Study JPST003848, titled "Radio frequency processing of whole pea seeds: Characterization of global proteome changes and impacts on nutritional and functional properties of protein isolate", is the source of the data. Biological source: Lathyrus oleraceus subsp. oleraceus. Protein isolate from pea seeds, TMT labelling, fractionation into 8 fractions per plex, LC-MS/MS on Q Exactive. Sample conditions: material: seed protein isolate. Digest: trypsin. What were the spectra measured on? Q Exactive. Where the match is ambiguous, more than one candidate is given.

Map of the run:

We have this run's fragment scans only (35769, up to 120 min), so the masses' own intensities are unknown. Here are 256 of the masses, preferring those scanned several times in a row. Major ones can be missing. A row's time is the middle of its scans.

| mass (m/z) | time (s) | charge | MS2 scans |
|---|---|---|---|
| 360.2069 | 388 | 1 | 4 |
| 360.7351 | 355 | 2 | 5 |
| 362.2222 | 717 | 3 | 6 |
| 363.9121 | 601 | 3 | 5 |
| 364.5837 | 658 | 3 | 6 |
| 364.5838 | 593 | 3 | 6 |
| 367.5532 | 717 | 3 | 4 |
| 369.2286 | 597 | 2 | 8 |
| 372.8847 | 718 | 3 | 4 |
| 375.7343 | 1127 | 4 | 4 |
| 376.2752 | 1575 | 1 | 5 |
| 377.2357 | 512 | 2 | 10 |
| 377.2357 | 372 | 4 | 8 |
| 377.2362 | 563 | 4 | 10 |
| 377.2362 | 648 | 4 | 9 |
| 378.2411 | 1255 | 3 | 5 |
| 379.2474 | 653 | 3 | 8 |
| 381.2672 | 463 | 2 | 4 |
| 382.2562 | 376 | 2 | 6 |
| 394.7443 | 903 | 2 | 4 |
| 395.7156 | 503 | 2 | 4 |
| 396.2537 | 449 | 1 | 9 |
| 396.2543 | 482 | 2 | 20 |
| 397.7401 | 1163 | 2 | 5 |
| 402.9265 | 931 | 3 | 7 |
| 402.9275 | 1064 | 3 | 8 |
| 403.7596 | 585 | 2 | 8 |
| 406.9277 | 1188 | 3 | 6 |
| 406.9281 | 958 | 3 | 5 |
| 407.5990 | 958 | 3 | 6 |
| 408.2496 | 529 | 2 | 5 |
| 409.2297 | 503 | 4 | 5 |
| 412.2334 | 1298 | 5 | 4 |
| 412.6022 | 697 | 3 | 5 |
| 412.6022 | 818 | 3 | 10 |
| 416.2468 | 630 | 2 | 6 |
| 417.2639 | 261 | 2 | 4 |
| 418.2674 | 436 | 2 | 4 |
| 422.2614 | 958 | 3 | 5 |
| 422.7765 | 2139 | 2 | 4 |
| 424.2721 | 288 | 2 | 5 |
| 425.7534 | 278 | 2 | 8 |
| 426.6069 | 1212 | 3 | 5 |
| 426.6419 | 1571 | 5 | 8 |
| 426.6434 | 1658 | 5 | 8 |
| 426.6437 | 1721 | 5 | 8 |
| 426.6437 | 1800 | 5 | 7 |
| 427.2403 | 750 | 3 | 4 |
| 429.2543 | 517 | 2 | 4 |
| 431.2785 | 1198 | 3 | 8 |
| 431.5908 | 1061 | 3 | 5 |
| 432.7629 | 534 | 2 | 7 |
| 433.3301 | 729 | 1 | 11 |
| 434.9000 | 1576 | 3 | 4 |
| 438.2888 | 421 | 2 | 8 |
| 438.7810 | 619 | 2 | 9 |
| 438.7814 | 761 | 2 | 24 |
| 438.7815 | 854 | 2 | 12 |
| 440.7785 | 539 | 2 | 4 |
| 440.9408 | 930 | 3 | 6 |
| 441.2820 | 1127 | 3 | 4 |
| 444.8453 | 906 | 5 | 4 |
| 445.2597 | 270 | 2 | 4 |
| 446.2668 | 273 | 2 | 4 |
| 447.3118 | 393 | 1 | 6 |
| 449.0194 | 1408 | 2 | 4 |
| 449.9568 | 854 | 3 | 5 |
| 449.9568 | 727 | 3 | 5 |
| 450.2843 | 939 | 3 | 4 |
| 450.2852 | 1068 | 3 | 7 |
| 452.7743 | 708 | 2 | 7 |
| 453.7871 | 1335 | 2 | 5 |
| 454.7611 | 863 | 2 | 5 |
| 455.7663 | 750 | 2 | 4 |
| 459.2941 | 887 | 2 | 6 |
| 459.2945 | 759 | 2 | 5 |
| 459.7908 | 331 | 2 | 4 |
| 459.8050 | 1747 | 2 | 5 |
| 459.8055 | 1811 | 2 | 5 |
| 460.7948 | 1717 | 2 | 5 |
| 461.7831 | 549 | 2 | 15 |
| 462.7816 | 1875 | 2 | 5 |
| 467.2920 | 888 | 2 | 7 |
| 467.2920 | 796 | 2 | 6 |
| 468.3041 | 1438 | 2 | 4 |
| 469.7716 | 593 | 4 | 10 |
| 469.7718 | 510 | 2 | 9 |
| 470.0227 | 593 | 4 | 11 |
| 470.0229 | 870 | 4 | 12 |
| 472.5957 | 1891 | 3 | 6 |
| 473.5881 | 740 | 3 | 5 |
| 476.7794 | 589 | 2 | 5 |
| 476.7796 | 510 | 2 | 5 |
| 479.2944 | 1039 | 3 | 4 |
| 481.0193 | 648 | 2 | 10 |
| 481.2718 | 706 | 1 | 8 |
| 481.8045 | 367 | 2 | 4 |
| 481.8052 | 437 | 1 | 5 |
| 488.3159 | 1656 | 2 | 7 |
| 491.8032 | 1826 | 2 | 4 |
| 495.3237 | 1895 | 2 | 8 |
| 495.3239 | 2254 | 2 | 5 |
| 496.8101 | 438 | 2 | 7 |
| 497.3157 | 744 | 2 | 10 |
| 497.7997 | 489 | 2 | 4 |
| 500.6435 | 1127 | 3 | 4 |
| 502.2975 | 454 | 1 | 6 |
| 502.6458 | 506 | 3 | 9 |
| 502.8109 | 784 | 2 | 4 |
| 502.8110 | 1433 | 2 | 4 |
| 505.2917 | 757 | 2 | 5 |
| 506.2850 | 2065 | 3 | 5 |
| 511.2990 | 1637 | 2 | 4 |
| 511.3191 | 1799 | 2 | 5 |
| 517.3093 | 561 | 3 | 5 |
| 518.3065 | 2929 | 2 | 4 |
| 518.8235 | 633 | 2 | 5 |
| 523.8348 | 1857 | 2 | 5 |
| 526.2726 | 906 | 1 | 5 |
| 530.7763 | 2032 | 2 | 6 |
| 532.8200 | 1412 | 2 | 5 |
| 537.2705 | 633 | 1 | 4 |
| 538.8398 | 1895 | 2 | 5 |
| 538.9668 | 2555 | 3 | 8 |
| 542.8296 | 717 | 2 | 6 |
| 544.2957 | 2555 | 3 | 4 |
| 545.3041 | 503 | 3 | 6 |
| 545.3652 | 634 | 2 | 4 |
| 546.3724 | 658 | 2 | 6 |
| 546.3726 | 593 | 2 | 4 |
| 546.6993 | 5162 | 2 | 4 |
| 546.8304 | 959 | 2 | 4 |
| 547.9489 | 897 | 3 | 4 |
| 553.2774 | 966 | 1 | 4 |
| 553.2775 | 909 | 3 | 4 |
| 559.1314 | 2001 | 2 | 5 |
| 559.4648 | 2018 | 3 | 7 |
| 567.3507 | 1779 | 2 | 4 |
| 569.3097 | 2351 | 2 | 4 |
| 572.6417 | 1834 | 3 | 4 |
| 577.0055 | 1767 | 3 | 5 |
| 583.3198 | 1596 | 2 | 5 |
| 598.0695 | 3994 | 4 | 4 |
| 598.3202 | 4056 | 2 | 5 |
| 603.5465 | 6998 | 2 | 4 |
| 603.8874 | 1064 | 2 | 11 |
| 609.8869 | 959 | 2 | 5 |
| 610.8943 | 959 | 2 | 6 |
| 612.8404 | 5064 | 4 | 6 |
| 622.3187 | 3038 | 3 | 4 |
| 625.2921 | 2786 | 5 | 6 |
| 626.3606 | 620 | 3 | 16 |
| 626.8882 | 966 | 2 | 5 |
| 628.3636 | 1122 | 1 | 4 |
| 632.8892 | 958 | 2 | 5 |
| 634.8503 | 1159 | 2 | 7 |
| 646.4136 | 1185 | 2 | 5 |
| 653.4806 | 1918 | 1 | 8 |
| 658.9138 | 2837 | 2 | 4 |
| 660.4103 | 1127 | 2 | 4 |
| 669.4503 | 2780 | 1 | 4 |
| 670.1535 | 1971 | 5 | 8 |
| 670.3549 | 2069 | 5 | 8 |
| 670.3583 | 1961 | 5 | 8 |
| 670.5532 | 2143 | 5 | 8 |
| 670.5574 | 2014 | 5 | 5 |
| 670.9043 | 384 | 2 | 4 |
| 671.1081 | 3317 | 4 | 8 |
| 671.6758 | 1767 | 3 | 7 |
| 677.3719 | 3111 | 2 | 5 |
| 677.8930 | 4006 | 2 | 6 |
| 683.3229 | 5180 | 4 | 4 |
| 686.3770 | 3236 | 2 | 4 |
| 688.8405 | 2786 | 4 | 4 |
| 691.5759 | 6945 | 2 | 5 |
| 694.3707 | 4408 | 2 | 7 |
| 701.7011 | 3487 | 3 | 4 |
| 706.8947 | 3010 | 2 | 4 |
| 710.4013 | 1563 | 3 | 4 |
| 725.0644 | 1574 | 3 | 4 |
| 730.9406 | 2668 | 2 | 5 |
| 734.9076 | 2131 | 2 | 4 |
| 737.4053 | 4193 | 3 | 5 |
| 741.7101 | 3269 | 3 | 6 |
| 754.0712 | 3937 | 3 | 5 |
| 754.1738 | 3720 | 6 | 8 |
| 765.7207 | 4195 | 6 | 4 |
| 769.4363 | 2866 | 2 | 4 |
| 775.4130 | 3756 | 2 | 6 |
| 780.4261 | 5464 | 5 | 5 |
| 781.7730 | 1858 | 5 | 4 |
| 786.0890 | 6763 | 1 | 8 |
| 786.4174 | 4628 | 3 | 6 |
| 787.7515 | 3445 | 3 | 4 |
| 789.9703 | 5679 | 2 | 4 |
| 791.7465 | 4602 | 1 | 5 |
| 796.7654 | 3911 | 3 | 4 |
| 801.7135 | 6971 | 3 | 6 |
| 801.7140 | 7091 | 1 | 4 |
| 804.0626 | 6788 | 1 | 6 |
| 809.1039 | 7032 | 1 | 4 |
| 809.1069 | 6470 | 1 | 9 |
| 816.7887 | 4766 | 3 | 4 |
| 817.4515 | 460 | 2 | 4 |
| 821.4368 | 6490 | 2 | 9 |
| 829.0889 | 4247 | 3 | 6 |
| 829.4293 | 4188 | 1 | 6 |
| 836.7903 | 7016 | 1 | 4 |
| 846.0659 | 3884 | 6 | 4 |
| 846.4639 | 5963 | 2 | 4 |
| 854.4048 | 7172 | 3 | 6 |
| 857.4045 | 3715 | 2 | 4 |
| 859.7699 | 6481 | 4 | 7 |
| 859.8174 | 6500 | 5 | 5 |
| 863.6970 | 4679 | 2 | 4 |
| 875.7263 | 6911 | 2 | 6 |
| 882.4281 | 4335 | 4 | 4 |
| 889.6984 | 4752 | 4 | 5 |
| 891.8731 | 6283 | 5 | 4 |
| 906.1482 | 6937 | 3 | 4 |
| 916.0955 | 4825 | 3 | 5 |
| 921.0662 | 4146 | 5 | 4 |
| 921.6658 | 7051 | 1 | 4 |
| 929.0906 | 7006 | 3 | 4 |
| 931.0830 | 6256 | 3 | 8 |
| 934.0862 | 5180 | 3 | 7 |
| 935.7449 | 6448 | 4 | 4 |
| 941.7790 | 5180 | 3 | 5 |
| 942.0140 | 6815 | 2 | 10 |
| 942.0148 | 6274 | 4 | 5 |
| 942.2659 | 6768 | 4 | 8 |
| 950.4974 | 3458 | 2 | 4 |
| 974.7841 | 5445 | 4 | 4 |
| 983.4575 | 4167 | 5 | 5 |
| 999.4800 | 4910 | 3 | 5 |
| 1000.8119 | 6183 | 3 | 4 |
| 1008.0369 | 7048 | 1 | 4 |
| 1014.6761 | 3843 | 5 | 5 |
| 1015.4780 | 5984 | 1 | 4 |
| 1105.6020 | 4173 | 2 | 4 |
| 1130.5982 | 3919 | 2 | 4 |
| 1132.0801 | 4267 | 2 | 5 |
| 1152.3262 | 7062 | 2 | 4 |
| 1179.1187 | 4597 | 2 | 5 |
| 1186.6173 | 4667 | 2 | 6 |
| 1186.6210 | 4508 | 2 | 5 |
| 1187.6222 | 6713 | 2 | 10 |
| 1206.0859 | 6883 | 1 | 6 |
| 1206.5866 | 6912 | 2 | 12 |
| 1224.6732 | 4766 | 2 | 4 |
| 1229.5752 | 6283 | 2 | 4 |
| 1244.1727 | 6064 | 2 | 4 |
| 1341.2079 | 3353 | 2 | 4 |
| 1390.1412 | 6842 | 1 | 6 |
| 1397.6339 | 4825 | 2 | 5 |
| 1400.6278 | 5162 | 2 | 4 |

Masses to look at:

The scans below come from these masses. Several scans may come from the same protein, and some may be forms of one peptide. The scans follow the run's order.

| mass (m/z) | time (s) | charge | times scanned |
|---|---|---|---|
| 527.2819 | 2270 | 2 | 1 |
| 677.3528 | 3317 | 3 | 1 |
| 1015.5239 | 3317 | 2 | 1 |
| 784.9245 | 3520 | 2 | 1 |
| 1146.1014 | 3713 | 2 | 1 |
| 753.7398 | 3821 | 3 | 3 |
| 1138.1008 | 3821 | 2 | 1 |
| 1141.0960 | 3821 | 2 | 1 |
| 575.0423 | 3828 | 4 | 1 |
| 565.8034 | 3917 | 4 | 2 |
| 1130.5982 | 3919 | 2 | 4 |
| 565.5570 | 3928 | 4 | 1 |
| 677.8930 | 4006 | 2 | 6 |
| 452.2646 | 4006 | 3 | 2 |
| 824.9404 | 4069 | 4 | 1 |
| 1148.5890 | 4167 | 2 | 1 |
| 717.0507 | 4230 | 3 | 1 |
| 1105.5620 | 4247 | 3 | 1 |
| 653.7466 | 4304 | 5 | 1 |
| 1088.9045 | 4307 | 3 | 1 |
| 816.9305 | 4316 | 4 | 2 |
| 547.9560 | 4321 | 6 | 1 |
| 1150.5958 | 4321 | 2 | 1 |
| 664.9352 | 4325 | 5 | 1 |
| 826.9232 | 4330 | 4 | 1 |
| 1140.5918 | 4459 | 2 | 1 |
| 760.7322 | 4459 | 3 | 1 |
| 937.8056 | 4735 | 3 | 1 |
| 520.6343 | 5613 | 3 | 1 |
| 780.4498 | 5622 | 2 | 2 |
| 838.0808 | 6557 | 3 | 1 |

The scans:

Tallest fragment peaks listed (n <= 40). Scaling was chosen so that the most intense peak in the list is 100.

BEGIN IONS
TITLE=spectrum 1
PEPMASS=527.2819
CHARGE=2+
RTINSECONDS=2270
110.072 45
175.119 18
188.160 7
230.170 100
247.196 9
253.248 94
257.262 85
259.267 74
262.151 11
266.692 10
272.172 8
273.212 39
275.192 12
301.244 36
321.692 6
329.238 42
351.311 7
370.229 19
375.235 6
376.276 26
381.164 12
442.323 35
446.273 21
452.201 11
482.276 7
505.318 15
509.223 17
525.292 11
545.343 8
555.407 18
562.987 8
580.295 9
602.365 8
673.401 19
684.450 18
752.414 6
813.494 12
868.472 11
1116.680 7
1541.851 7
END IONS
Sequence: [+229.1629]-C[+47.9847]AGVALSR
Est. probability: 40%
Close rivals: anything else, probability 60%
Fragment ions: y1 +R 175.12; y2 +S 262.15; y3 +L 375.24; y4 +A 446.27; y5 +V 545.34; y6 +G 602.37; y7 +A 673.40; b1 +[+229.1629]-C[+47.9847] 381.16; b2 +A 452.20; b3 +G 509.22; cleaved tag 230.17

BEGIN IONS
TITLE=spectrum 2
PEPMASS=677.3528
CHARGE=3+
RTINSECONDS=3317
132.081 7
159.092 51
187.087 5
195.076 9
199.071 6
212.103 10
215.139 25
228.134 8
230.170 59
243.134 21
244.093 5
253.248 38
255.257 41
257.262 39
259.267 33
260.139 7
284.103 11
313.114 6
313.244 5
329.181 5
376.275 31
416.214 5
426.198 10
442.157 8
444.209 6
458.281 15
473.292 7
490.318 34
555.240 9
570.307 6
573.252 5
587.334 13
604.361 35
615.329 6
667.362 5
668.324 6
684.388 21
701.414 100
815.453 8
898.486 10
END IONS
Sequence: IESEGGLIETWNPNNK(+229.16)
Est. probability: 90%
Fragment ions: y1 +K(+229.16) 376.28; y2 +N 490.32; y3 +N 604.36; y4 +P 701.41; y5 +N 815.45; b2 +IE 243.13; b6 573.25; y2-17 473.29; y3-17 587.33; y4-17 684.39; b6-18 555.24; b7-18 668.32; a2 215.14; int NP 212.10; int GGL 228.13; int EGG 244.09; Imm-W 159.09; cleaved tag 230.17

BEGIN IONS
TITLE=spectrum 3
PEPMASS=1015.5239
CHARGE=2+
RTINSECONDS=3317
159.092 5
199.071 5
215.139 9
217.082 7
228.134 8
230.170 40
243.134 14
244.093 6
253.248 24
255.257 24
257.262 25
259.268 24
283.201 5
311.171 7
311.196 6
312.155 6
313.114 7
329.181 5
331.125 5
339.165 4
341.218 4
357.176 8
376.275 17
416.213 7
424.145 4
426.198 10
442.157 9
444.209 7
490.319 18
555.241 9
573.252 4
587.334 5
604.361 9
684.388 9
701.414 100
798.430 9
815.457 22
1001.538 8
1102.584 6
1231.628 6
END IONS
The same neutral mass as scan 2, at another charge and at about the same time. Shared peaks include scan 2's b2, b6, y1, y2, y3, y4 and y5.
Sequence: IESEGGLIETWNPNNK(+229.16)
Est. probability: 99%
Fragment ions: y1 +K(+229.16) 376.28; y2 +N 490.32; y3 +N 604.36; y4 +P 701.41; y5 +N 815.46; y6 +W 1001.54; y7 +T 1102.58; y8 +E 1231.63; b2 +IE 243.13; b6 573.25; y3-17 587.33; y4-17 684.39; y5-17 798.43; b3-18 312.16; b6-18 555.24; a2 215.14; int ES-18 199.07; int ES 217.08; int GGL 228.13; int EGG 244.09; int SEGG 331.13; int GGLI 341.22; int EGGL 357.18; Imm-W 159.09; cleaved tag 230.17

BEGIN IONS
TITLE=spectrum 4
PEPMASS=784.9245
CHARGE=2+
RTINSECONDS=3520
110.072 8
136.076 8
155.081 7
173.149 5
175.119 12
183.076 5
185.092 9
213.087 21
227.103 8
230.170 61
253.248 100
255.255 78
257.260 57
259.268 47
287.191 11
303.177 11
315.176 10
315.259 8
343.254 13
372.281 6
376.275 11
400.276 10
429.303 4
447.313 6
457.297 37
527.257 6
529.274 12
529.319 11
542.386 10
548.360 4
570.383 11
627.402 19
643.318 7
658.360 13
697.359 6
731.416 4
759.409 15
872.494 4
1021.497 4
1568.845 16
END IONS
Sequence: [+229.1629]-GLEETIC[+45.9877]TAK[+229.1629]
Est. probability: 90%
Fragment ions: y1 +K[+229.1629] 376.28; y2 +A 447.31; y3 +T 548.36; y4 +C[+45.9877] 697.36; b1 +[+229.1629]-G 287.19; b2 +L 400.28; b3 +E 529.32; b4 +E 658.36; b5 +T 759.41; b6 +I 872.49; b7 +C[+45.9877] 1021.50; y2-18 429.30; a2 372.28; a5 731.42; precursor 1568.85; cleaved tag 230.17

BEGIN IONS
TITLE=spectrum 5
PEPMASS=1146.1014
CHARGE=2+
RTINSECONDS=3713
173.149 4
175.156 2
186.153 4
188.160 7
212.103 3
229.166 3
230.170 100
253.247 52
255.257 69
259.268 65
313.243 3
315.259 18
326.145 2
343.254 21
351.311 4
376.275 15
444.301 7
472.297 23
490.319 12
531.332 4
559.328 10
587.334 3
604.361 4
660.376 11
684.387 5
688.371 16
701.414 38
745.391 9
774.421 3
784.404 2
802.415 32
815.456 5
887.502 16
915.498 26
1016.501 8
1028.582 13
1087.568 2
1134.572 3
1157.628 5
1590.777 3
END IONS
Against scan 2, the neutral mass is about 261.15 Da heavier. The peaks in common include scan 2's y1, y2, y3, y4 and y5.
Sequence: (+229.16)-IESEGGLIETW(+31.99)NPNNK(+229.16)
Est. probability: 90%
Fragment ions: y1 +K(+229.16) 376.28; y2 +N 490.32; y3 +N 604.36; y4 +P 701.41; y5 +N 815.46; y7 +TW(+31.99) 1134.57; b1 +(+229.16)-I 343.25; b2 +E 472.30; b3 +S 559.33; b4 +E 688.37; b5 +G 745.39; b6 +G 802.42; b7 +L 915.50; b8 +I 1028.58; b9 +E 1157.63; b12 +TW(+31.99)N 1590.78; y3-17 587.33; y4-17 684.39; y6-17 1016.50; b6-18 784.40; a1 315.26; a2 444.30; a3 531.33; a4 660.38; a6 774.42; a7 887.50; int NP 212.10; int NPN 326.15; cleaved tag 230.17

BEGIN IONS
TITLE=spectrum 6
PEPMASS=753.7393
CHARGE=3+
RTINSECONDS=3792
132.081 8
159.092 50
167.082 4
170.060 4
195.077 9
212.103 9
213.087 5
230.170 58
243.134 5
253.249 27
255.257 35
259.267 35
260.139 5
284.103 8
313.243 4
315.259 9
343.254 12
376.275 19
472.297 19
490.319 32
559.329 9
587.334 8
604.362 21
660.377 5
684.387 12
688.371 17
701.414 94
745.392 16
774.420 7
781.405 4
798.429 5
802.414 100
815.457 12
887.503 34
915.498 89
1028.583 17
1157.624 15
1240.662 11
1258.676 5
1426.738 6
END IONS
Against scan 2, this peptide measures about 229.16 Da heavier. Recurring here: scan 2's y1, y2, y3, y4 and y5. Shifted by that mass: scan 2's b2 to 472.30, b6 to 802.41.
Sequence: (+229.16)-IESEGGLIETWNPNNK(+229.16)
Est. probability: 99%
Fragment ions: y1 +K(+229.16) 376.28; y2 +N 490.32; y3 +N 604.36; y4 +P 701.41; y5 +N 815.46; b1 +(+229.16)-I 343.25; b2 +E 472.30; b3 +S 559.33; b4 +E 688.37; b5 +G 745.39; b6 +G 802.41; b7 +L 915.50; b8 +I 1028.58; b9 +E 1157.62; b10 +T 1258.68; y3-17 587.33; y4-17 684.39; y5-17 798.43; b10-18 1240.66; b11-18 1426.74; a1 315.26; a4 660.38; a6 774.42; a7 887.50; int NP 212.10; int IE 243.13; Imm-W 159.09; cleaved tag 230.17

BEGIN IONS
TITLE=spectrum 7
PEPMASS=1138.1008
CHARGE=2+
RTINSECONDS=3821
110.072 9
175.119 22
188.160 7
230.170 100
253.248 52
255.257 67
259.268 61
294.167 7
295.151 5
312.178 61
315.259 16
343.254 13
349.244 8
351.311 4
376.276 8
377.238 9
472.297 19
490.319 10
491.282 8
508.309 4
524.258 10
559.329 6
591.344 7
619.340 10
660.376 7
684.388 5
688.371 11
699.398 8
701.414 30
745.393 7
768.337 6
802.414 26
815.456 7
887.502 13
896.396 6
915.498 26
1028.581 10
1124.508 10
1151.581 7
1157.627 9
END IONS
Relative to scan 6, the neutral mass is about 15.99 Da heavier. Recurring here: scan 6's b6, b7, b8, b9, y1, y2, y4 and y5.
Sequence: (+229.16)-IESEGGLIETW(+15.99)NPNNK(+229.16)
Est. probability: 75%
Close rivals: anything else, probability 25%
Fragment ions: y1 +K(+229.16) 376.28; y2 +N 490.32; y4 +PN 701.41; y5 +N 815.46; b1 +(+229.16)-I 343.25; b2 +E 472.30; b3 +S 559.33; b4 +E 688.37; b5 +G 745.39; b6 +G 802.41; b7 +L 915.50; b8 +I 1028.58; b9 +E 1157.63; y4-17 684.39; a1 315.26; a4 660.38; a7 887.50; cleaved tag 230.17

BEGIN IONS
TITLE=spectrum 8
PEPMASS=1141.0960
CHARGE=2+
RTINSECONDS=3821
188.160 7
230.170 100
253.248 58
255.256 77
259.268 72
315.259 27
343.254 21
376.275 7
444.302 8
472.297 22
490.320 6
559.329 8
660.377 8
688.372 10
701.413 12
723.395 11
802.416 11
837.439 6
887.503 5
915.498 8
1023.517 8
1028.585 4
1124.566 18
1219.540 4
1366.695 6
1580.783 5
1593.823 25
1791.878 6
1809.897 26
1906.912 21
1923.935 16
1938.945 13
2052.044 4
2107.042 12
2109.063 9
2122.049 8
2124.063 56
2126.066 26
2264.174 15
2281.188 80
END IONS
Sequence: none found

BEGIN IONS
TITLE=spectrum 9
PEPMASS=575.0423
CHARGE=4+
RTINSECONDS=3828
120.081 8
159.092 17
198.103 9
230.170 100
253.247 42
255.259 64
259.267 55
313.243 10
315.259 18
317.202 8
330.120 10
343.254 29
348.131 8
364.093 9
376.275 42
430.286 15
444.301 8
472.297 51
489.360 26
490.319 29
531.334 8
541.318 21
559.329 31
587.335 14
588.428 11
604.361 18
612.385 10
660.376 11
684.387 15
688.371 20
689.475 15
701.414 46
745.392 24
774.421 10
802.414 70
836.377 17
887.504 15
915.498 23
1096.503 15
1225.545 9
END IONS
Relative to scan 6, this peptide measures about 37.94 Da heavier. Shared peaks include that scan's b4, b5, b6, b7, y1, y2, y3 and y4.
Sequence: (+229.16)-IESEGGLIETWNPNNK(+229.16) + a calcium ion in place of two protons (+37.947 Da) (site open)
Est. probability: 90%
Fragment ions: y1 +K(+229.16) 376.28; y2 +N 490.32; y3 +N 604.36; y4 +P 701.41; b1 +(+229.16)-I 343.25; b2 +E 472.30; b3 +S 559.33; b4 +E 688.37; b5 +G 745.39; b6 +G 802.41; b7 +L 915.50; y3-17 587.34; y4-17 684.39; b3-18 541.32; a1 315.26; a2 444.30; a3 531.33; a4 660.38; a6 774.42; a7 887.50; Imm-W 159.09; cleaved tag 230.17

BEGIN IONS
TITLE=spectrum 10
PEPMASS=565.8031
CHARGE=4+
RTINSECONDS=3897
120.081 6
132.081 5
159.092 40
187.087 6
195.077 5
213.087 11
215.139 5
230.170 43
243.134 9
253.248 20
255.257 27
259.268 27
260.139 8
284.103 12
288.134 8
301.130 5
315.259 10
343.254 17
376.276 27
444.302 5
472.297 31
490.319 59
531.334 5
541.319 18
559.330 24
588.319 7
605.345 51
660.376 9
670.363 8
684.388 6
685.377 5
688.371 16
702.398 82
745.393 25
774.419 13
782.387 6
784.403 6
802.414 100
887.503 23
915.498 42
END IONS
Against scan 6, this peptide measures about 0.99 Da heavier. Recurring here: that scan's b2, b3, b4, b5, b6, b7, y1 and y2. Shifted by that mass: that scan's y3 to 605.35, y4 to 702.40.
Sequence: (+229.16)-IESEGGLIETWNPN(+0.98)NK(+229.16)
Est. probability: 98%
Fragment ions: y1 +K(+229.16) 376.28; y2 +N 490.32; y3 +N(+0.98) 605.35; y4 +P 702.40; b1 +(+229.16)-I 343.25; b2 +E 472.30; b3 +S 559.33; b4 +E 688.37; b5 +G 745.39; b6 +G 802.41; b7 +L 915.50; y3-17 588.32; y4-18 684.39; y4-17 685.38; b3-18 541.32; b4-18 670.36; b6-18 784.40; a1 315.26; a2 444.30; a3 531.33; a4 660.38; a6 774.42; a7 887.50; int PN(+0.98) 213.09; int IE-28 215.14; int IE 243.13; int TW-28 260.14; int TW 288.13; int WN 301.13; Imm-W 159.09; cleaved tag 230.17

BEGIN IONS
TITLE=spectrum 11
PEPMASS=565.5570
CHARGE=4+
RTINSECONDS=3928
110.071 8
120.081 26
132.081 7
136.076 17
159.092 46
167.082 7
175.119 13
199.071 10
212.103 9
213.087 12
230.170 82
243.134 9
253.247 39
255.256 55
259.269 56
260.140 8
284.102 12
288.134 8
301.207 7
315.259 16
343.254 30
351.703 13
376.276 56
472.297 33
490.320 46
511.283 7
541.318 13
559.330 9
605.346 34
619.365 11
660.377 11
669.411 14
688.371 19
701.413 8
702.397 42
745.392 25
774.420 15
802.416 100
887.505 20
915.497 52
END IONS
Same neutral mass as scan 6, in a different charge state, but 2 min later. Recurring here: scan 6's b3, b4, b5, b6, b7, y1, y2 and y4.
Sequence: (+229.16)-IESEGGLIETWNPNNK(+229.16)
Est. probability: 99%
Fragment ions: y1 +K(+229.16) 376.28; y2 +N 490.32; y4 +PN 701.41; b1 +(+229.16)-I 343.25; b2 +E 472.30; b3 +S 559.33; b4 +E 688.37; b5 +G 745.39; b6 +G 802.42; b7 +L 915.50; b3-18 541.32; a1 315.26; a4 660.38; a6 774.42; a7 887.51; int NP 212.10; int IE 243.13; int TW-28 260.14; int TW 288.13; Imm-W 159.09; cleaved tag 230.17

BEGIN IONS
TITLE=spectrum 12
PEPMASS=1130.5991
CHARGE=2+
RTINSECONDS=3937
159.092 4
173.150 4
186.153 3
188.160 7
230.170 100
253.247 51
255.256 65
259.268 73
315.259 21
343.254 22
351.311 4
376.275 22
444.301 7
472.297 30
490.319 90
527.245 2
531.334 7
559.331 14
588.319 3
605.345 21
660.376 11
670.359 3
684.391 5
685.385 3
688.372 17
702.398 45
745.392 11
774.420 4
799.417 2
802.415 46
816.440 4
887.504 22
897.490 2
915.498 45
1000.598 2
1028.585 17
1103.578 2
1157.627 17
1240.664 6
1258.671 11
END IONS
Same neutral mass as scan 10, at another charge. The peaks in common include scan 10's b4, b5, b6, b7, y1, y2, y3 and y4.
Sequence: (+229.16)-IESEGGLIETWNPN(+0.98)NK(+229.16)
Est. probability: 98%
Fragment ions: y1 +K(+229.16) 376.28; y2 +N 490.32; y3 +N(+0.98) 605.35; y4 +P 702.40; y5 +N 816.44; y7 +TW 1103.58; b1 +(+229.16)-I 343.25; b2 +E 472.30; b3 +S 559.33; b4 +E 688.37; b5 +G 745.39; b6 +G 802.42; b7 +L 915.50; b8 +I 1028.59; b9 +E 1157.63; b10 +T 1258.67; y3-17 588.32; y4-18 684.39; y5-17 799.42; b4-18 670.36; b7-18 897.49; b10-18 1240.66; a1 315.26; a2 444.30; a3 531.33; a4 660.38; a6 774.42; a7 887.50; Imm-W 159.09; cleaved tag 230.17

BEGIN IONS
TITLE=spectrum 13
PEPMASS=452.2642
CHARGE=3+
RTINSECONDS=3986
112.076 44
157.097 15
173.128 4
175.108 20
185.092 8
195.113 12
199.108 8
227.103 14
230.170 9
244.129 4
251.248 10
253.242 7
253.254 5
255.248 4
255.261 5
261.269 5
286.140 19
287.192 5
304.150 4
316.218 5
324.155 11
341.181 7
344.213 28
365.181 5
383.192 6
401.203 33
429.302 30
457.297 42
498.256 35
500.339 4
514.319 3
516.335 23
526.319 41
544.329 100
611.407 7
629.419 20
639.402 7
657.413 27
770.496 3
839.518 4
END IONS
Sequence: (+229.16)-GGLSIISPPER
Est. probability: 90%
Fragment ions: b1 +(+229.16)-G 287.19; b2 +G 344.21; b3 +L 457.30; b4 +S 544.33; b5 +I 657.41; b6 +I 770.50; y6-17^2 341.18; b4-18 526.32; b5-18 639.40; b7-18 839.52; a2 316.22; a3 429.30; a4 516.34; a5 629.42; int SP-28 157.10; int SP 185.09; int PP 195.11; int PE-28 199.11; int PE 227.10; int PPE 324.16; cleaved tag 230.17

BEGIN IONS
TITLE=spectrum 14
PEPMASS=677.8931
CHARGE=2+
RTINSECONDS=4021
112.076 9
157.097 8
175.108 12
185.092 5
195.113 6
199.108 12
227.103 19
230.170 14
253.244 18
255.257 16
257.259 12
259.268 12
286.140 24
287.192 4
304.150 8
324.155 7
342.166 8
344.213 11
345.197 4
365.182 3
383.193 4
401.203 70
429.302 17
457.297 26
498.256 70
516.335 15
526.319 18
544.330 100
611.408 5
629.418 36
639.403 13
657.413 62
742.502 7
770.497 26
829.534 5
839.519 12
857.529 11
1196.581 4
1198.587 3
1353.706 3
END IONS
The same neutral mass as scan 13, in a different charge state. Recurring here: that scan's b1, b2, b3, b4, b5 and b6.
Sequence: (+229.16)-GGLSIISPPER
Est. probability: 90%
Fragment ions: b1 +(+229.16)-G 287.19; b2 +G 344.21; b3 +L 457.30; b4 +S 544.33; b5 +I 657.41; b6 +I 770.50; b7 +S 857.53; b4-18 526.32; b5-18 639.40; b7-18 839.52; a3 429.30; a4 516.34; a5 629.42; a6 742.50; a7 829.53; int SP-28 157.10; int SP 185.09; int PP 195.11; int PE-28 199.11; int PE 227.10; int PPE 324.16; cleaved tag 230.17

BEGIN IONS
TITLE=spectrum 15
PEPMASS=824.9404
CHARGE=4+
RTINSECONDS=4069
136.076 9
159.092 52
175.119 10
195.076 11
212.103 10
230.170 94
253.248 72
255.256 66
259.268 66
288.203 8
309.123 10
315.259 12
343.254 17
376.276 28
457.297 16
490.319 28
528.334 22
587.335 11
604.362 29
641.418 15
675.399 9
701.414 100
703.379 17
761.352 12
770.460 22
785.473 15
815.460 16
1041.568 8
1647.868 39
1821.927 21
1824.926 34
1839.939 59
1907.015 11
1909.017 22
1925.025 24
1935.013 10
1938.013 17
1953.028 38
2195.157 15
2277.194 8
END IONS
Sequence: no reliable match

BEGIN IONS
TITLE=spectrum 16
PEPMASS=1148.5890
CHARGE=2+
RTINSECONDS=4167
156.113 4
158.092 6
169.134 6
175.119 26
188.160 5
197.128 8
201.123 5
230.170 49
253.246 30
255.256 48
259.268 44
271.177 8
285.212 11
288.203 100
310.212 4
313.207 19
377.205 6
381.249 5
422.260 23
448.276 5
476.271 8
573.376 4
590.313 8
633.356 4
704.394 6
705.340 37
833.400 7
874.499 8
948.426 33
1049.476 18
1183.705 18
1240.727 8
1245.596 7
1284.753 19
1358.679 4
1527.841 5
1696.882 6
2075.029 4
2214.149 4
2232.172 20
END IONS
Sequence: (+229.16)-M(+15.99)YNDQDTPVIAVSLTDIR
Est. probability: 90%
Fragment ions: y1 +R 175.12; y2 +I 288.20; y6 704.39; y8 +AV 874.50; y11 +PVI 1183.71; y12 +T 1284.75; y14 +QD 1527.84; b1 +(+229.16)-M(+15.99) 377.21; y1-17 158.09; y2-17 271.18; b2-64 476.27; b3-64 590.31; b4-64 705.34; b5-64 833.40; b6-64 948.43; b7-64 1049.48; b9-64 1245.60; b10-64 1358.68; int PVI 310.21; int PVIA 381.25; cleaved tag 230.17

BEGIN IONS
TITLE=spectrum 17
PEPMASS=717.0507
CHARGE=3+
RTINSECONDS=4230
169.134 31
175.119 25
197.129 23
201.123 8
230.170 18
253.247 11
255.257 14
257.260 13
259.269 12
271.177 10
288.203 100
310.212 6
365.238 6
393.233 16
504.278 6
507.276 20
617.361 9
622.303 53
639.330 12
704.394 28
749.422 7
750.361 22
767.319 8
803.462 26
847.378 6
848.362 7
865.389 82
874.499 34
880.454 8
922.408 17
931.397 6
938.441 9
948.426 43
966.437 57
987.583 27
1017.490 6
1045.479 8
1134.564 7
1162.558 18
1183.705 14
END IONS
Compared with scan 16, the neutral mass is about 147.03 Da lighter. Recurring here: that scan's y1, y2, y6, y8 and y11.
Sequence: (+229.16)-YNDQDTPVIAVSLTDIR
Est. probability: 99%
Fragment ions: y1 +R 175.12; y2 +I 288.20; y4 +TD 504.28; y5 +L 617.36; y6 +S 704.39; y7 +V 803.46; y8 +A 874.50; y9 +I 987.58; y11 +PV 1183.71; b1 +(+229.16)-Y 393.23; b2 +N 507.28; b3 +D 622.30; b4 +Q 750.36; b5 +D 865.39; b6 +T 966.44; b8 +PV 1162.56; y2-17 271.18; b5-18 847.38; b5-17 848.36; b6-18 948.43; b7-18 1045.48; a1 365.24; a6 938.44; a8 1134.56; int PV-28 169.13; int PV 197.13; int SL 201.12; int PVI 310.21; cleaved tag 230.17

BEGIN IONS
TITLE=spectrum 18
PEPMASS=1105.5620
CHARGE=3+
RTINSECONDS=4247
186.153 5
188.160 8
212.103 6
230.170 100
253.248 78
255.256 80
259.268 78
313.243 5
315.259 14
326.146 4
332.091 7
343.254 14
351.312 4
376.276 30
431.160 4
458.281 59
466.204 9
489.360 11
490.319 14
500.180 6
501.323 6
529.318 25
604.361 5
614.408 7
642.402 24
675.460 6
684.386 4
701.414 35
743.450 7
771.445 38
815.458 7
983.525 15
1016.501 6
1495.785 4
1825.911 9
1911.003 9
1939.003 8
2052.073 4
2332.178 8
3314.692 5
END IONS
Compared with scan 5, this peptide measures about 1023.48 Da heavier. Recurring here: scan 5's b1, y1, y2, y3, y4 and y5. Moved by the same mass: that scan's b2 to 1495.79 (b11 here), b6 to 1825.91 (b15 here), b7 to 1939.00 (b16 here), b8 to 2052.07 (b17 here).
Sequence: (+229.16)-LDALEPDNRIESEGGLIETW(+31.99)NPNNK(+229.16)
Est. probability: 90%
Fragment ions: y1 +K(+229.16) 376.28; y2 +N 490.32; y3 +N 604.36; y4 +P 701.41; y5 +N 815.46; y18 2332.18; b1 +(+229.16)-L 343.25; b2 +D 458.28; b3 +A 529.32; b4 +L 642.40; b5 +E 771.45; b7 +PD 983.53; b11 1495.79; b15 1825.91; b16 +L 1939.00; b17 +I 2052.07; y4-17 684.39; y6-17 1016.50; a1 315.26; a3 501.32; a4 614.41; a5 743.45; a16 1911.00; precursor 3314.69; int NP 212.10; int NPN 326.15; cleaved tag 230.17

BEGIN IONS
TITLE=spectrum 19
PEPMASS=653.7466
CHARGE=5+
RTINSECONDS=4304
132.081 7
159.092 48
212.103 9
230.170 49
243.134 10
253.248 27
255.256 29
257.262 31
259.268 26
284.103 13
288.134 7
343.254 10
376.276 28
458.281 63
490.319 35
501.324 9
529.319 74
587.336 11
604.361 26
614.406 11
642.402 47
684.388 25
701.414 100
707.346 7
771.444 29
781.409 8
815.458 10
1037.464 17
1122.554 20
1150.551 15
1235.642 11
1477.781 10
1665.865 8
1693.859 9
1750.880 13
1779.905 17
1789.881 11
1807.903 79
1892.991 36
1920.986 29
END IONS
Against scan 18, the neutral mass is about 49.97 Da lighter. Shared peaks include that scan's b3, b4, b5, y1, y2, y3, y4 and y5.
Sequence: (+229.16)-LDALEPD(-18.01)NRIESEGGLIETWNPNNK(+229.16)
Est. probability: 65%
Close rivals: (+229.16)-LDALEPDNRIE(-18.01)SEGGLIETWNPNNK(+229.16), probability 10%; (+229.16)-LDALEPDNRIES(-18.01)EGGLIETWNPNNK(+229.16), probability 5%; anything else, probability 20%
The site of the modification is ambiguous.
Fragment ions (best match): y1 +K(+229.16) 376.28; y2 +N 490.32; y3 +N 604.36; y4 +P 701.41; y5 +N 815.46; b1 +(+229.16)-L 343.25; b2 +D 458.28; b3 +A 529.32; b4 +L 642.40; b5 +E 771.44; b11 1477.78; b13 +SE 1693.86; b14 +G 1750.88; b15 +G 1807.90; b16 +L 1920.99; y3-17 587.34; y4-17 684.39; b15-18 1789.88; a3 501.32; a4 614.41; a13 1665.87; a15 1779.91; a16 1892.99; int NP 212.10; int LE 243.13; int TW 288.13; int PD(-18.01)NRIE 707.35; Imm-W 159.09; cleaved tag 230.17

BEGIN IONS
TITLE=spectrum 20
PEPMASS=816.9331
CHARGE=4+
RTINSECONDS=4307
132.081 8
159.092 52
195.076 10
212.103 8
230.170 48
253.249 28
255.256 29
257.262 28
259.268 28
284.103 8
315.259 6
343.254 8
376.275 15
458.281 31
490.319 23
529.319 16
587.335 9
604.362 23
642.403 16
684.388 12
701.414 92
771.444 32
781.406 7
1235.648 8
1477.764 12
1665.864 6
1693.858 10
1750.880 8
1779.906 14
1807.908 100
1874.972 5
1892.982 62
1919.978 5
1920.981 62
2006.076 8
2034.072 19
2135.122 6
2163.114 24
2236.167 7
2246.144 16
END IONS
Relative to scan 18, this peptide measures about 49.96 Da lighter. The peaks in common include that scan's b2, b3, b4, b5, y1, y2, y3 and y4.
Sequence: (+229.16)-LDALEPD(-18.01)NRIESEGGLIETWNPNNK(+229.16)
Est. probability: 70%
Close rivals: (+229.16)-LDALEPDNRIE(-18.01)SEGGLIETWNPNNK(+229.16), probability 5%; (+229.16)-LDALEPDNRIES(-18.01)EGGLIETWNPNNK(+229.16), probability 5%; anything else, probability 20%
The site of the modification is ambiguous.
Fragment ions (best match): y1 +K(+229.16) 376.28; y2 +N 490.32; y3 +N 604.36; y4 +P 701.41; b1 +(+229.16)-L 343.25; b2 +D 458.28; b3 +A 529.32; b4 +L 642.40; b5 +E 771.44; b9 1235.65; b13 1693.86; b14 +G 1750.88; b15 +G 1807.91; b16 +L 1920.98; b17 +I 2034.07; b18 +E 2163.11; y3-17 587.34; y4-17 684.39; b19-18 2246.14; a1 315.26; a13 1665.86; a15 1779.91; a16 1892.98; a17 2006.08; a18 2135.12; int PD(-18.01) 195.08; int NP 212.10; Imm-W 159.09; cleaved tag 230.17

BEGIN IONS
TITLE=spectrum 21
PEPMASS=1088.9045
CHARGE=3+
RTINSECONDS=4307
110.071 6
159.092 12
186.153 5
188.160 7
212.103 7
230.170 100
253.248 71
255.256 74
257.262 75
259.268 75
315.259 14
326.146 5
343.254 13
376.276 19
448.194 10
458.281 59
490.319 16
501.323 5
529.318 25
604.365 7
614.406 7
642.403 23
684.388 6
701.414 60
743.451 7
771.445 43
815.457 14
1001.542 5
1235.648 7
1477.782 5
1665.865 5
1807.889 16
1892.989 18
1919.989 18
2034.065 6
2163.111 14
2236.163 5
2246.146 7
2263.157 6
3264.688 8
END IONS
Against scan 18, the neutral mass is about 49.97 Da lighter. Shared peaks include scan 18's b3, b4, b5, y1, y2, y3, y4 and y5.
Sequence: (+229.16)-LDALEPD(-18.01)NRIESEGGLIETWNPNNK(+229.16)
Est. probability: 75%
Close rivals: (+229.16)-LDALEPDNRIE(-18.01)SEGGLIETWNPNNK(+229.16), probability 5%; anything else, probability 20%
The site of the modification is ambiguous.
Fragment ions (best match): y1 +K(+229.16) 376.28; y2 +N 490.32; y3 +N 604.37; y4 +P 701.41; y5 +N 815.46; y6 +W 1001.54; b1 +(+229.16)-L 343.25; b2 +D 458.28; b3 +A 529.32; b4 +L 642.40; b5 +E 771.45; b9 1235.65; b11 +IE 1477.78; b15 1807.89; b17 +LI 2034.07; b18 +E 2163.11; y4-17 684.39; b19-18 2246.15; a1 315.26; a3 501.32; a4 614.41; a5 743.45; precursor 3264.69; int NP 212.10; int NPN 326.15; Imm-W 159.09; cleaved tag 230.17

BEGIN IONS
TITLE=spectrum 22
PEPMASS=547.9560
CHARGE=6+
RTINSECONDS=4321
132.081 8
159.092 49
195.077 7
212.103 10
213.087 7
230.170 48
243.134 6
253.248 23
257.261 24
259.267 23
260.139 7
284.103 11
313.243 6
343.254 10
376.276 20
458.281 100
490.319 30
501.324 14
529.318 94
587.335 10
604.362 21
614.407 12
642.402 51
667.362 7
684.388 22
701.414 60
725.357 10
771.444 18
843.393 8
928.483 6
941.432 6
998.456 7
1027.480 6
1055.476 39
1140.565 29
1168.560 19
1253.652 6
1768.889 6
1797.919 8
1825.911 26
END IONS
Relative to scan 18, this peptide measures about 31.97 Da lighter. Shared peaks include that scan's b3, b4, b5, b15, y1, y2, y3 and y4.
Sequence: (+229.16)-LDALEPDNRIESEGGLIETWNPNNK(+229.16)
Est. probability: 99%
Fragment ions: y1 +K(+229.16) 376.28; y2 +N 490.32; y3 +N 604.36; y4 +P 701.41; b1 +(+229.16)-L 343.25; b2 +D 458.28; b3 +A 529.32; b4 +L 642.40; b5 +E 771.44; b14 1768.89; b15 +G 1825.91; y3-17 587.34; y4-17 684.39; a3 501.32; a4 614.41; a15 1797.92; int NP 212.10; int PD 213.09; int LE 243.13; int PDNRIE 725.36; Imm-W 159.09; cleaved tag 230.17

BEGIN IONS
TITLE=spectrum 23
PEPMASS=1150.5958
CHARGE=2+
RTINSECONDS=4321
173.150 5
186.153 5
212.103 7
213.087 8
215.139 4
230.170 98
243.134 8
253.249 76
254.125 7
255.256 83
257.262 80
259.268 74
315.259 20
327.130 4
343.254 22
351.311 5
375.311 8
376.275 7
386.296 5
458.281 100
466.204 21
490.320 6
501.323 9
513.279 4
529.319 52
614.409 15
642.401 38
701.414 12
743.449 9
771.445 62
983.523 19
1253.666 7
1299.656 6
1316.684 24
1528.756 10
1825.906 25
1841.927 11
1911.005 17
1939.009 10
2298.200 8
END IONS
Relative to scan 22, the neutral mass is about 982.52 Da lighter. The peaks in common include that scan's b1, b2, b3, b4, b5 and b15.
Sequence: (+229.16)-LDALEPDNRIESEGGLIET
Est. probability: 99%
Fragment ions: b1 +(+229.16)-L 343.25; b2 +D 458.28; b3 +A 529.32; b4 +L 642.40; b5 +E 771.45; b7 +PD 983.52; b9 +NR 1253.67; b15 1825.91; b16 +L 1939.01; y12-18 1299.66; a1 315.26; a3 501.32; a4 614.41; a5 743.45; a16 1911.01; int PDN 327.13; int NRIE 513.28; cleaved tag 230.17

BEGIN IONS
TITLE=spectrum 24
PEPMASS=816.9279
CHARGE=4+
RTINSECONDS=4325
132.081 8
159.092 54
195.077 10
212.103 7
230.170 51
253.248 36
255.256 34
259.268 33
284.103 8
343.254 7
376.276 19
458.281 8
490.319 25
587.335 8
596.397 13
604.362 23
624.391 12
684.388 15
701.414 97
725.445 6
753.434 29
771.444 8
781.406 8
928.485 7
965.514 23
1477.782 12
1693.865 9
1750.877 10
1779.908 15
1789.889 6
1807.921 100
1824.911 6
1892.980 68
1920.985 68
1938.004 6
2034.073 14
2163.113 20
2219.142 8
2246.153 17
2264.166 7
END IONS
Compared with scan 22, this peptide measures about 18.01 Da lighter. Shared peaks include scan 22's b1, y1, y2, y3 and y4. Shifted by that mass: that scan's b4 to 624.39, b5 to 753.43, b14 to 1750.88.
Sequence: (+229.16)-LD(-18.01)ALEPDNRIESEGGLIETWNPNNK(+229.16)
Est. probability: 55%
Close rivals: (+229.16)-LDALEPD(-18.01)NRIESEGGLIETWNPNNK(+229.16), probability 10%; anything else, probability 35%
The site of the modification is ambiguous.
Fragment ions (best match): y1 +K(+229.16) 376.28; y2 +N 490.32; y3 +N 604.36; y4 +P 701.41; b1 +(+229.16)-L 343.25; b4 +D(-18.01)AL 624.39; b5 +E 753.43; b7 +PD 965.51; b11 1477.78; b13 +SE 1693.87; b14 +G 1750.88; b16 +GL 1920.99; b17 +I 2034.07; b18 +E 2163.11; b19 +T 2264.17; y3-17 587.34; y4-17 684.39; b15-18 1789.89; b19-18 2246.15; a4 596.40; a16 1892.98; int NP 212.10; Imm-W 159.09; cleaved tag 230.17

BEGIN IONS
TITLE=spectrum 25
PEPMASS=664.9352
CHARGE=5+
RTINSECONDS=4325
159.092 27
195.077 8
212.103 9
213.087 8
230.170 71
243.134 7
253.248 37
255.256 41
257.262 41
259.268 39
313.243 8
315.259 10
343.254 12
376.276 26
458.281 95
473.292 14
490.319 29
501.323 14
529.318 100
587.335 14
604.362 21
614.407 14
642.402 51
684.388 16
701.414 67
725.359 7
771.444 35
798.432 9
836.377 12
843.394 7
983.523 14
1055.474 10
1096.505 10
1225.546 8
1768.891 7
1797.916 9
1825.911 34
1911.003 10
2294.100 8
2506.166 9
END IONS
Relative to scan 22, this peptide measures about 37.95 Da heavier. The peaks in common include scan 22's b4, b5, b14, b15, y1, y2, y3 and y4.
Sequence: (+229.16)-LDALEPDNRIESEGGLIETWNPNNK(+229.16), carrying a calcium ion in place of two protons (+37.947 Da) at an undetermined site
Est. probability: 90%
Fragment ions: y1 +K(+229.16) 376.28; y2 +N 490.32; y3 +N 604.36; y4 +P 701.41; b1 +(+229.16)-L 343.25; b2 +D 458.28; b3 +A 529.32; b4 +L 642.40; b5 +E 771.44; b7 +PD 983.52; b14 1768.89; b15 +G 1825.91; y2-17 473.29; y3-17 587.34; y4-17 684.39; y5-17 798.43; a1 315.26; a3 501.32; a4 614.41; a15 1797.92; int NP 212.10; int PD 213.09; int LE 243.13; int PDNRIE 725.36; Imm-W 159.09; cleaved tag 230.17

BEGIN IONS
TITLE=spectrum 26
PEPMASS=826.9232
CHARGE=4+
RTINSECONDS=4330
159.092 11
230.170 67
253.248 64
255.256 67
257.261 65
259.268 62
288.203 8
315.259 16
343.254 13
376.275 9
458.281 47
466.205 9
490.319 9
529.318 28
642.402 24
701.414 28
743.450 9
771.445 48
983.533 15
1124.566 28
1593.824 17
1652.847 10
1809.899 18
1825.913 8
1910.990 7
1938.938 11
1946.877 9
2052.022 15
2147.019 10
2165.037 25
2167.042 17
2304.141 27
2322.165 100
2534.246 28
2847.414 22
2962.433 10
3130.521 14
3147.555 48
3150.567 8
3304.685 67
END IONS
Against scan 22, the neutral mass is about 21.97 Da heavier. Recurring here: that scan's b2, b3, b4, b5, b15, y1, y2 and y4.
Sequence: (+229.16)-LDALEPDNRIESEGGLIETWNPNNK(+229.16), carrying a sodium ion in place of a proton (+21.982 Da) at an undetermined site
Est. probability: 90%
Fragment ions: y1 +K(+229.16) 376.28; y2 +N 490.32; y4 +PN 701.41; y12 1593.82; y14 +SE 1809.90; y15 +E 1938.94; y16 +I 2052.02; y18 +NR 2322.17; y20 +PD 2534.25; y23 +ALE 2847.41; y24 +D 2962.43; b1 +(+229.16)-L 343.25; b2 +D 458.28; b3 +A 529.32; b4 +L 642.40; b5 +E 771.45; b7 +PD 983.53; b15 1825.91; b19 2304.14; a1 315.26; a5 743.45; precursor^2 1652.85; precursor 3304.69; Imm-W 159.09; cleaved tag 230.17

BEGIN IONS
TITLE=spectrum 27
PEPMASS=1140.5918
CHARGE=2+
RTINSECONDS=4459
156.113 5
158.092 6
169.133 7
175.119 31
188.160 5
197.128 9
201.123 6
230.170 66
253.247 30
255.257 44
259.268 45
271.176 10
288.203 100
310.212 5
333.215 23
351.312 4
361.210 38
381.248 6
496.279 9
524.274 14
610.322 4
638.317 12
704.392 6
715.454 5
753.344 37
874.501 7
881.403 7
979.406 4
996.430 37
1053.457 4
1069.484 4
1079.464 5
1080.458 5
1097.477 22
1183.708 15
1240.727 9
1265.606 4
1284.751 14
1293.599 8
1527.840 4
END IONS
Against scan 16, this peptide measures about 15.99 Da lighter. Recurring here: that scan's y1, y2, y6, y8, y11, y12 and y14. Moved by the same mass: that scan's b1 to 361.21.
Sequence: (+229.16)-MYNDQDTPVIAVSLTDIR
Est. probability: 99%
Fragment ions: y1 +R 175.12; y2 +I 288.20; y6 704.39; y8 +AV 874.50; y11 +PVI 1183.71; y12 +T 1284.75; y14 +QD 1527.84; b1 +(+229.16)-M 361.21; b2 +Y 524.27; b3 +N 638.32; b4 +D 753.34; b5 +Q 881.40; b6 +D 996.43; b7 +T 1097.48; b9 +PV 1293.60; y1-17 158.09; y2-17 271.18; b6-17 979.41; b7-18 1079.46; b7-17 1080.46; a1 333.22; a2 496.28; a3 610.32; a7 1069.48; a9 1265.61; int PV-28 169.13; int PV 197.13; int SL 201.12; int PVI 310.21; int PVIA 381.25; cleaved tag 230.17

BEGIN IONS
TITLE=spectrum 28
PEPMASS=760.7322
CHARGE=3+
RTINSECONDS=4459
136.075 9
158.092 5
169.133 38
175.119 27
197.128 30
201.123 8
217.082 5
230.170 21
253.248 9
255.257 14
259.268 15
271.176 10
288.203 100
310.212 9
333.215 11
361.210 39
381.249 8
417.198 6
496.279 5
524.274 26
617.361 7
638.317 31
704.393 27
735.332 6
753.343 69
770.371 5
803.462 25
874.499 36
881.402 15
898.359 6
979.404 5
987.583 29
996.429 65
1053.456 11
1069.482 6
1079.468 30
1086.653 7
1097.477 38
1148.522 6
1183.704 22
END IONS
Same neutral mass as scan 27, at another charge and at about the same time. Recurring here: that scan's b5, b6, b7, y1, y2, y6, y8 and y11.
Sequence: (+229.16)-MYNDQDTPVIAVSLTDIR
Est. probability: 99%
Fragment ions: y1 +R 175.12; y2 +I 288.20; y5 +LTD 617.36; y6 +S 704.39; y7 +V 803.46; y8 +A 874.50; y9 +I 987.58; y10 +V 1086.65; y11 +P 1183.70; b1 +(+229.16)-M 361.21; b2 +Y 524.27; b3 +N 638.32; b4 +D 753.34; b5 +Q 881.40; b6 +D 996.43; b7 +T 1097.48; y1-17 158.09; y2-17 271.18; b4-18 735.33; b6-17 979.40; b7-18 1079.47; a1 333.22; a2 496.28; a7 1069.48; int PV-28 169.13; int PV 197.13; int SL 201.12; int DT 217.08; int PVI 310.21; int PVIA 381.25; int SLTD 417.20; Imm-Y 136.08; cleaved tag 230.17

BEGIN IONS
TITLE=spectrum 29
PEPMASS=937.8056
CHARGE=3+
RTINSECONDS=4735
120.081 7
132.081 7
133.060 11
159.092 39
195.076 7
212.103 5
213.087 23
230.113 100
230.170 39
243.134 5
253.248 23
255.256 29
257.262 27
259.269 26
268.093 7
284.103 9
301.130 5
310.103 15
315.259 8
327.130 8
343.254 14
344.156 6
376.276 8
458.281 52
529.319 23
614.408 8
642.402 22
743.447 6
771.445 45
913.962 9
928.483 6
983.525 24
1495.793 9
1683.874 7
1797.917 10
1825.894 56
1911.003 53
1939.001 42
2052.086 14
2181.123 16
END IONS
Relative to scan 22, this peptide measures about 471.30 Da lighter. Shared peaks include that scan's b1, b2, b3, b4 and b5. Moved by the same mass: that scan's y3 to 133.06 (y1 here), y4 to 230.11 (y2 here).
Sequence: (+229.16)-LDALEPDNRIESEGGLIETWNPN
Est. probability: 99%
Fragment ions: y1 +N 133.06; y2 +P 230.11; y3 +N 344.16; b1 +(+229.16)-L 343.25; b2 +D 458.28; b3 +A 529.32; b4 +L 642.40; b5 +E 771.45; b7 +PD 983.53; b11 1495.79; b16 1939.00; b17 +I 2052.09; b18 +E 2181.12; y2-18 212.10; y2-17 213.09; y3-17 327.13; a1 315.26; a4 614.41; a5 743.45; a16 1911.00; int LE 243.13; int WN 301.13; Imm-W 159.09; cleaved tag 230.17

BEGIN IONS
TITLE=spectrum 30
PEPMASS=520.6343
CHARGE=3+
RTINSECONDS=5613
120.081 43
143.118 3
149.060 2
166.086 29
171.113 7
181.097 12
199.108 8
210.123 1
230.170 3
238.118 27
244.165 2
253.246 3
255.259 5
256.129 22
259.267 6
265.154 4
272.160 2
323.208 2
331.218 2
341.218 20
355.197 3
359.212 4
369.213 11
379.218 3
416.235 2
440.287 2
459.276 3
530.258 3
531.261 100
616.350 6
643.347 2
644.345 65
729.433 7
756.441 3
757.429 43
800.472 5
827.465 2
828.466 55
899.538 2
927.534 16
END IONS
Sequence: (+229.16)-EGDIIAVPTGIVF
Est. probability: 99%
Fragment ions: y1 +F 166.09; y2 +V 265.15; b1 +(+229.16)-E 359.21; b2 +G 416.24; b3 +D 531.26; b4 +I 644.35; b5 +I 757.43; b6 +A 828.47; b7 +V 927.53; a1 331.22; a4 616.35; a5 729.43; a6 800.47; a7 899.54; int AV-28 143.12; int AV 171.11; int PT-18 181.10; int PT 199.11; int PTG-18 238.12; int PTG 256.13; int TGI 272.16; int VPTG 355.20; int AVPT 369.21; Imm-F 120.08; cleaved tag 230.17

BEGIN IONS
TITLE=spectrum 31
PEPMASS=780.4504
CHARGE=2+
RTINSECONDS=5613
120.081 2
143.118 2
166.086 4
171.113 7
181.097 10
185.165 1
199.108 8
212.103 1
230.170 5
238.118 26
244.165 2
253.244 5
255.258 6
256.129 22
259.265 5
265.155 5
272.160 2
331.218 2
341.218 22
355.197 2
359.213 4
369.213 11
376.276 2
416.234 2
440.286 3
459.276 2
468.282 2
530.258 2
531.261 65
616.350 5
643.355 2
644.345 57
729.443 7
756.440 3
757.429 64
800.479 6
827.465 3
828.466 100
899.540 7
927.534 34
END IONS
Same neutral mass as scan 30, in a different charge state and at about the same time. Shared peaks include that scan's b2, b3, b4, b5, b6, b7, y1 and y2.
Sequence: (+229.16)-EGDIIAVPTGIVF
Est. probability: 99%
Fragment ions: y1 +F 166.09; y2 +V 265.16; b1 +(+229.16)-E 359.21; b2 +G 416.23; b3 +D 531.26; b4 +I 644.35; b5 +I 757.43; b6 +A 828.47; b7 +V 927.53; a1 331.22; a4 616.35; a7 899.54; int AV-28 143.12; int AV 171.11; int PT-18 181.10; int PT 199.11; int PTG-18 238.12; int PTG 256.13; int TGI 272.16; int VPTG 355.20; int AVPT 369.21; int PTGIV 468.28; Imm-F 120.08; cleaved tag 230.17

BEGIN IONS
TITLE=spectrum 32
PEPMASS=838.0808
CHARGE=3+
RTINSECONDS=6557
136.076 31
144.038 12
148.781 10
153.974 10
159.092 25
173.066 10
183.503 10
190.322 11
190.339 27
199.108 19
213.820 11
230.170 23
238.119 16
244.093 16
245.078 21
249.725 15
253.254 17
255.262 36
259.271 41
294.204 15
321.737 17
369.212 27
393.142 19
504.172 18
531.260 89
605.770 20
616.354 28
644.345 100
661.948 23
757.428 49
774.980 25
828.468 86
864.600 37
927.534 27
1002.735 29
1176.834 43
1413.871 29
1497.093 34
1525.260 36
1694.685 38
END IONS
Relative to scan 31, this peptide measures about 952.33 Da heavier. Recurring here: scan 31's b3, b4, b5, b6 and b7.
Sequence: (+229.16)-EGDIIAVPTGIVFWMYNDQD
Est. probability: 90%
Fragment ions: b3 +(+229.16)-EGD 531.26; b4 +I 644.35; b5 +I 757.43; b6 +A 828.47; b7 +V 927.53; y2-18 244.09; y2-17 245.08; a4 616.35; int AVPT 369.21; int YND 393.14; Imm-Y 136.08; Imm-W 159.09; cleaved tag 230.17

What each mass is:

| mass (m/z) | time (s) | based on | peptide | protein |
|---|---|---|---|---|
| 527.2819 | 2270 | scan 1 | [+229.1629]-C[+47.9847]AGVALSR (only a guess) | LEGA (or a close relative), if the peptide is right |
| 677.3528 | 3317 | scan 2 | IESEGGLIETWNPNNK(+229.16) | LEGA (or a close relative) |
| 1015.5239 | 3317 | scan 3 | IESEGGLIETWNPNNK(+229.16) | LEGA (or a close relative) |
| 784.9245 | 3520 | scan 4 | [+229.1629]-GLEETIC[+45.9877]TAK[+229.1629] | a variant or close relative of LEGA |
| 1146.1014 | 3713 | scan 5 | (+229.16)-IESEGGLIETW(+31.99)NPNNK(+229.16) | LEGA (or a close relative) |
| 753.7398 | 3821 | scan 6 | (+229.16)-IESEGGLIETWNPNNK(+229.16) | LEGA (or a close relative) |
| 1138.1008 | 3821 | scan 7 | (+229.16)-IESEGGLIETW(+15.99)NPNNK(+229.16) (uncertain) | LEGA (or a close relative), if the peptide is right |
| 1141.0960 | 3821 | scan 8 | unknown | - |
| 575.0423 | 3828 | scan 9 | (+229.16)-IESEGGLIETWNPNNK(+229.16) plus a calcium ion in place of two protons (+37.947 Da), site not determined | LEGA (or a close relative) |
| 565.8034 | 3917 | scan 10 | (+229.16)-IESEGGLIETWNPN(+0.98)NK(+229.16) | LEGA (or a close relative) |
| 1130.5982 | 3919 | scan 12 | (+229.16)-IESEGGLIETWNPN(+0.98)NK(+229.16) | LEGA (or a close relative) |
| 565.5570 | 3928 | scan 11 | (+229.16)-IESEGGLIETWNPNNK(+229.16) | LEGA (or a close relative) |
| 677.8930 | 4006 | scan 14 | (+229.16)-GGLSIISPPER | a variant or close relative of LEGA |
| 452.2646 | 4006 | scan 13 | (+229.16)-GGLSIISPPER | a variant or close relative of LEGA |
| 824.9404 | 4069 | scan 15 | unknown | - |
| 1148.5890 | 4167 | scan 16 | (+229.16)-M(+15.99)YNDQDTPVIAVSLTDIR | LEGA (or a close relative) |
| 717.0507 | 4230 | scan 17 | (+229.16)-YNDQDTPVIAVSLTDIR | LEGA (or a close relative) |
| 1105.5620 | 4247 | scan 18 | (+229.16)-LDALEPDNRIESEGGLIETW(+31.99)NPNNK(+229.16) | LEGA |
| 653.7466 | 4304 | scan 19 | (+229.16)-LDALEPD(-18.01)NRIESEGGLIETWNPNNK(+229.16) (uncertain) | LEGA, if the peptide is right |
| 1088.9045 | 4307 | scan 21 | (+229.16)-LDALEPD(-18.01)NRIESEGGLIETWNPNNK(+229.16) (uncertain) | LEGA, if the peptide is right |
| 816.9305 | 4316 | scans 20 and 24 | (+229.16)-LDALEPD(-18.01)NRIESEGGLIETWNPNNK(+229.16) (uncertain) | LEGA, if the peptide is right |
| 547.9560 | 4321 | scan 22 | (+229.16)-LDALEPDNRIESEGGLIETWNPNNK(+229.16) | LEGA |
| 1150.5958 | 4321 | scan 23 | (+229.16)-LDALEPDNRIESEGGLIET | LEGA |
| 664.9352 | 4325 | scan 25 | (+229.16)-LDALEPDNRIESEGGLIETWNPNNK(+229.16) and a calcium ion in place of two protons (+37.947 Da), position not fixed by the fragments | LEGA |
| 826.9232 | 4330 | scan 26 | (+229.16)-LDALEPDNRIESEGGLIETWNPNNK(+229.16) plus a sodium ion in place of a proton (+21.982 Da), site not determined | LEGA |
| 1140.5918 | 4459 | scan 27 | (+229.16)-MYNDQDTPVIAVSLTDIR | LEGA (or a close relative) |
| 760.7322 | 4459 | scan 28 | (+229.16)-MYNDQDTPVIAVSLTDIR | LEGA (or a close relative) |
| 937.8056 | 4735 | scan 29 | (+229.16)-LDALEPDNRIESEGGLIETWNPN | LEGA |
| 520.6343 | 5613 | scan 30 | (+229.16)-EGDIIAVPTGIVF | LEGA (or a close relative) |
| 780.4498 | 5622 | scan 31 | (+229.16)-EGDIIAVPTGIVF | LEGA (or a close relative) |
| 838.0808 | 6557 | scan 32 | (+229.16)-EGDIIAVPTGIVFWMYNDQD | LEGA (or a close relative) |

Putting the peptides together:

- Scans 2, 3, 4, 5, 6, 9, 10, 11, 12, 13, 14, 16, 17, 18, 22, 23, 25, 26, 27, 28, 29, 30, 31 and 32: 10 peptides of Legumin A (LEGA, P02857) or of its close relatives. Scans 1, 7, 19, 20, 21 and 24 may belong here too.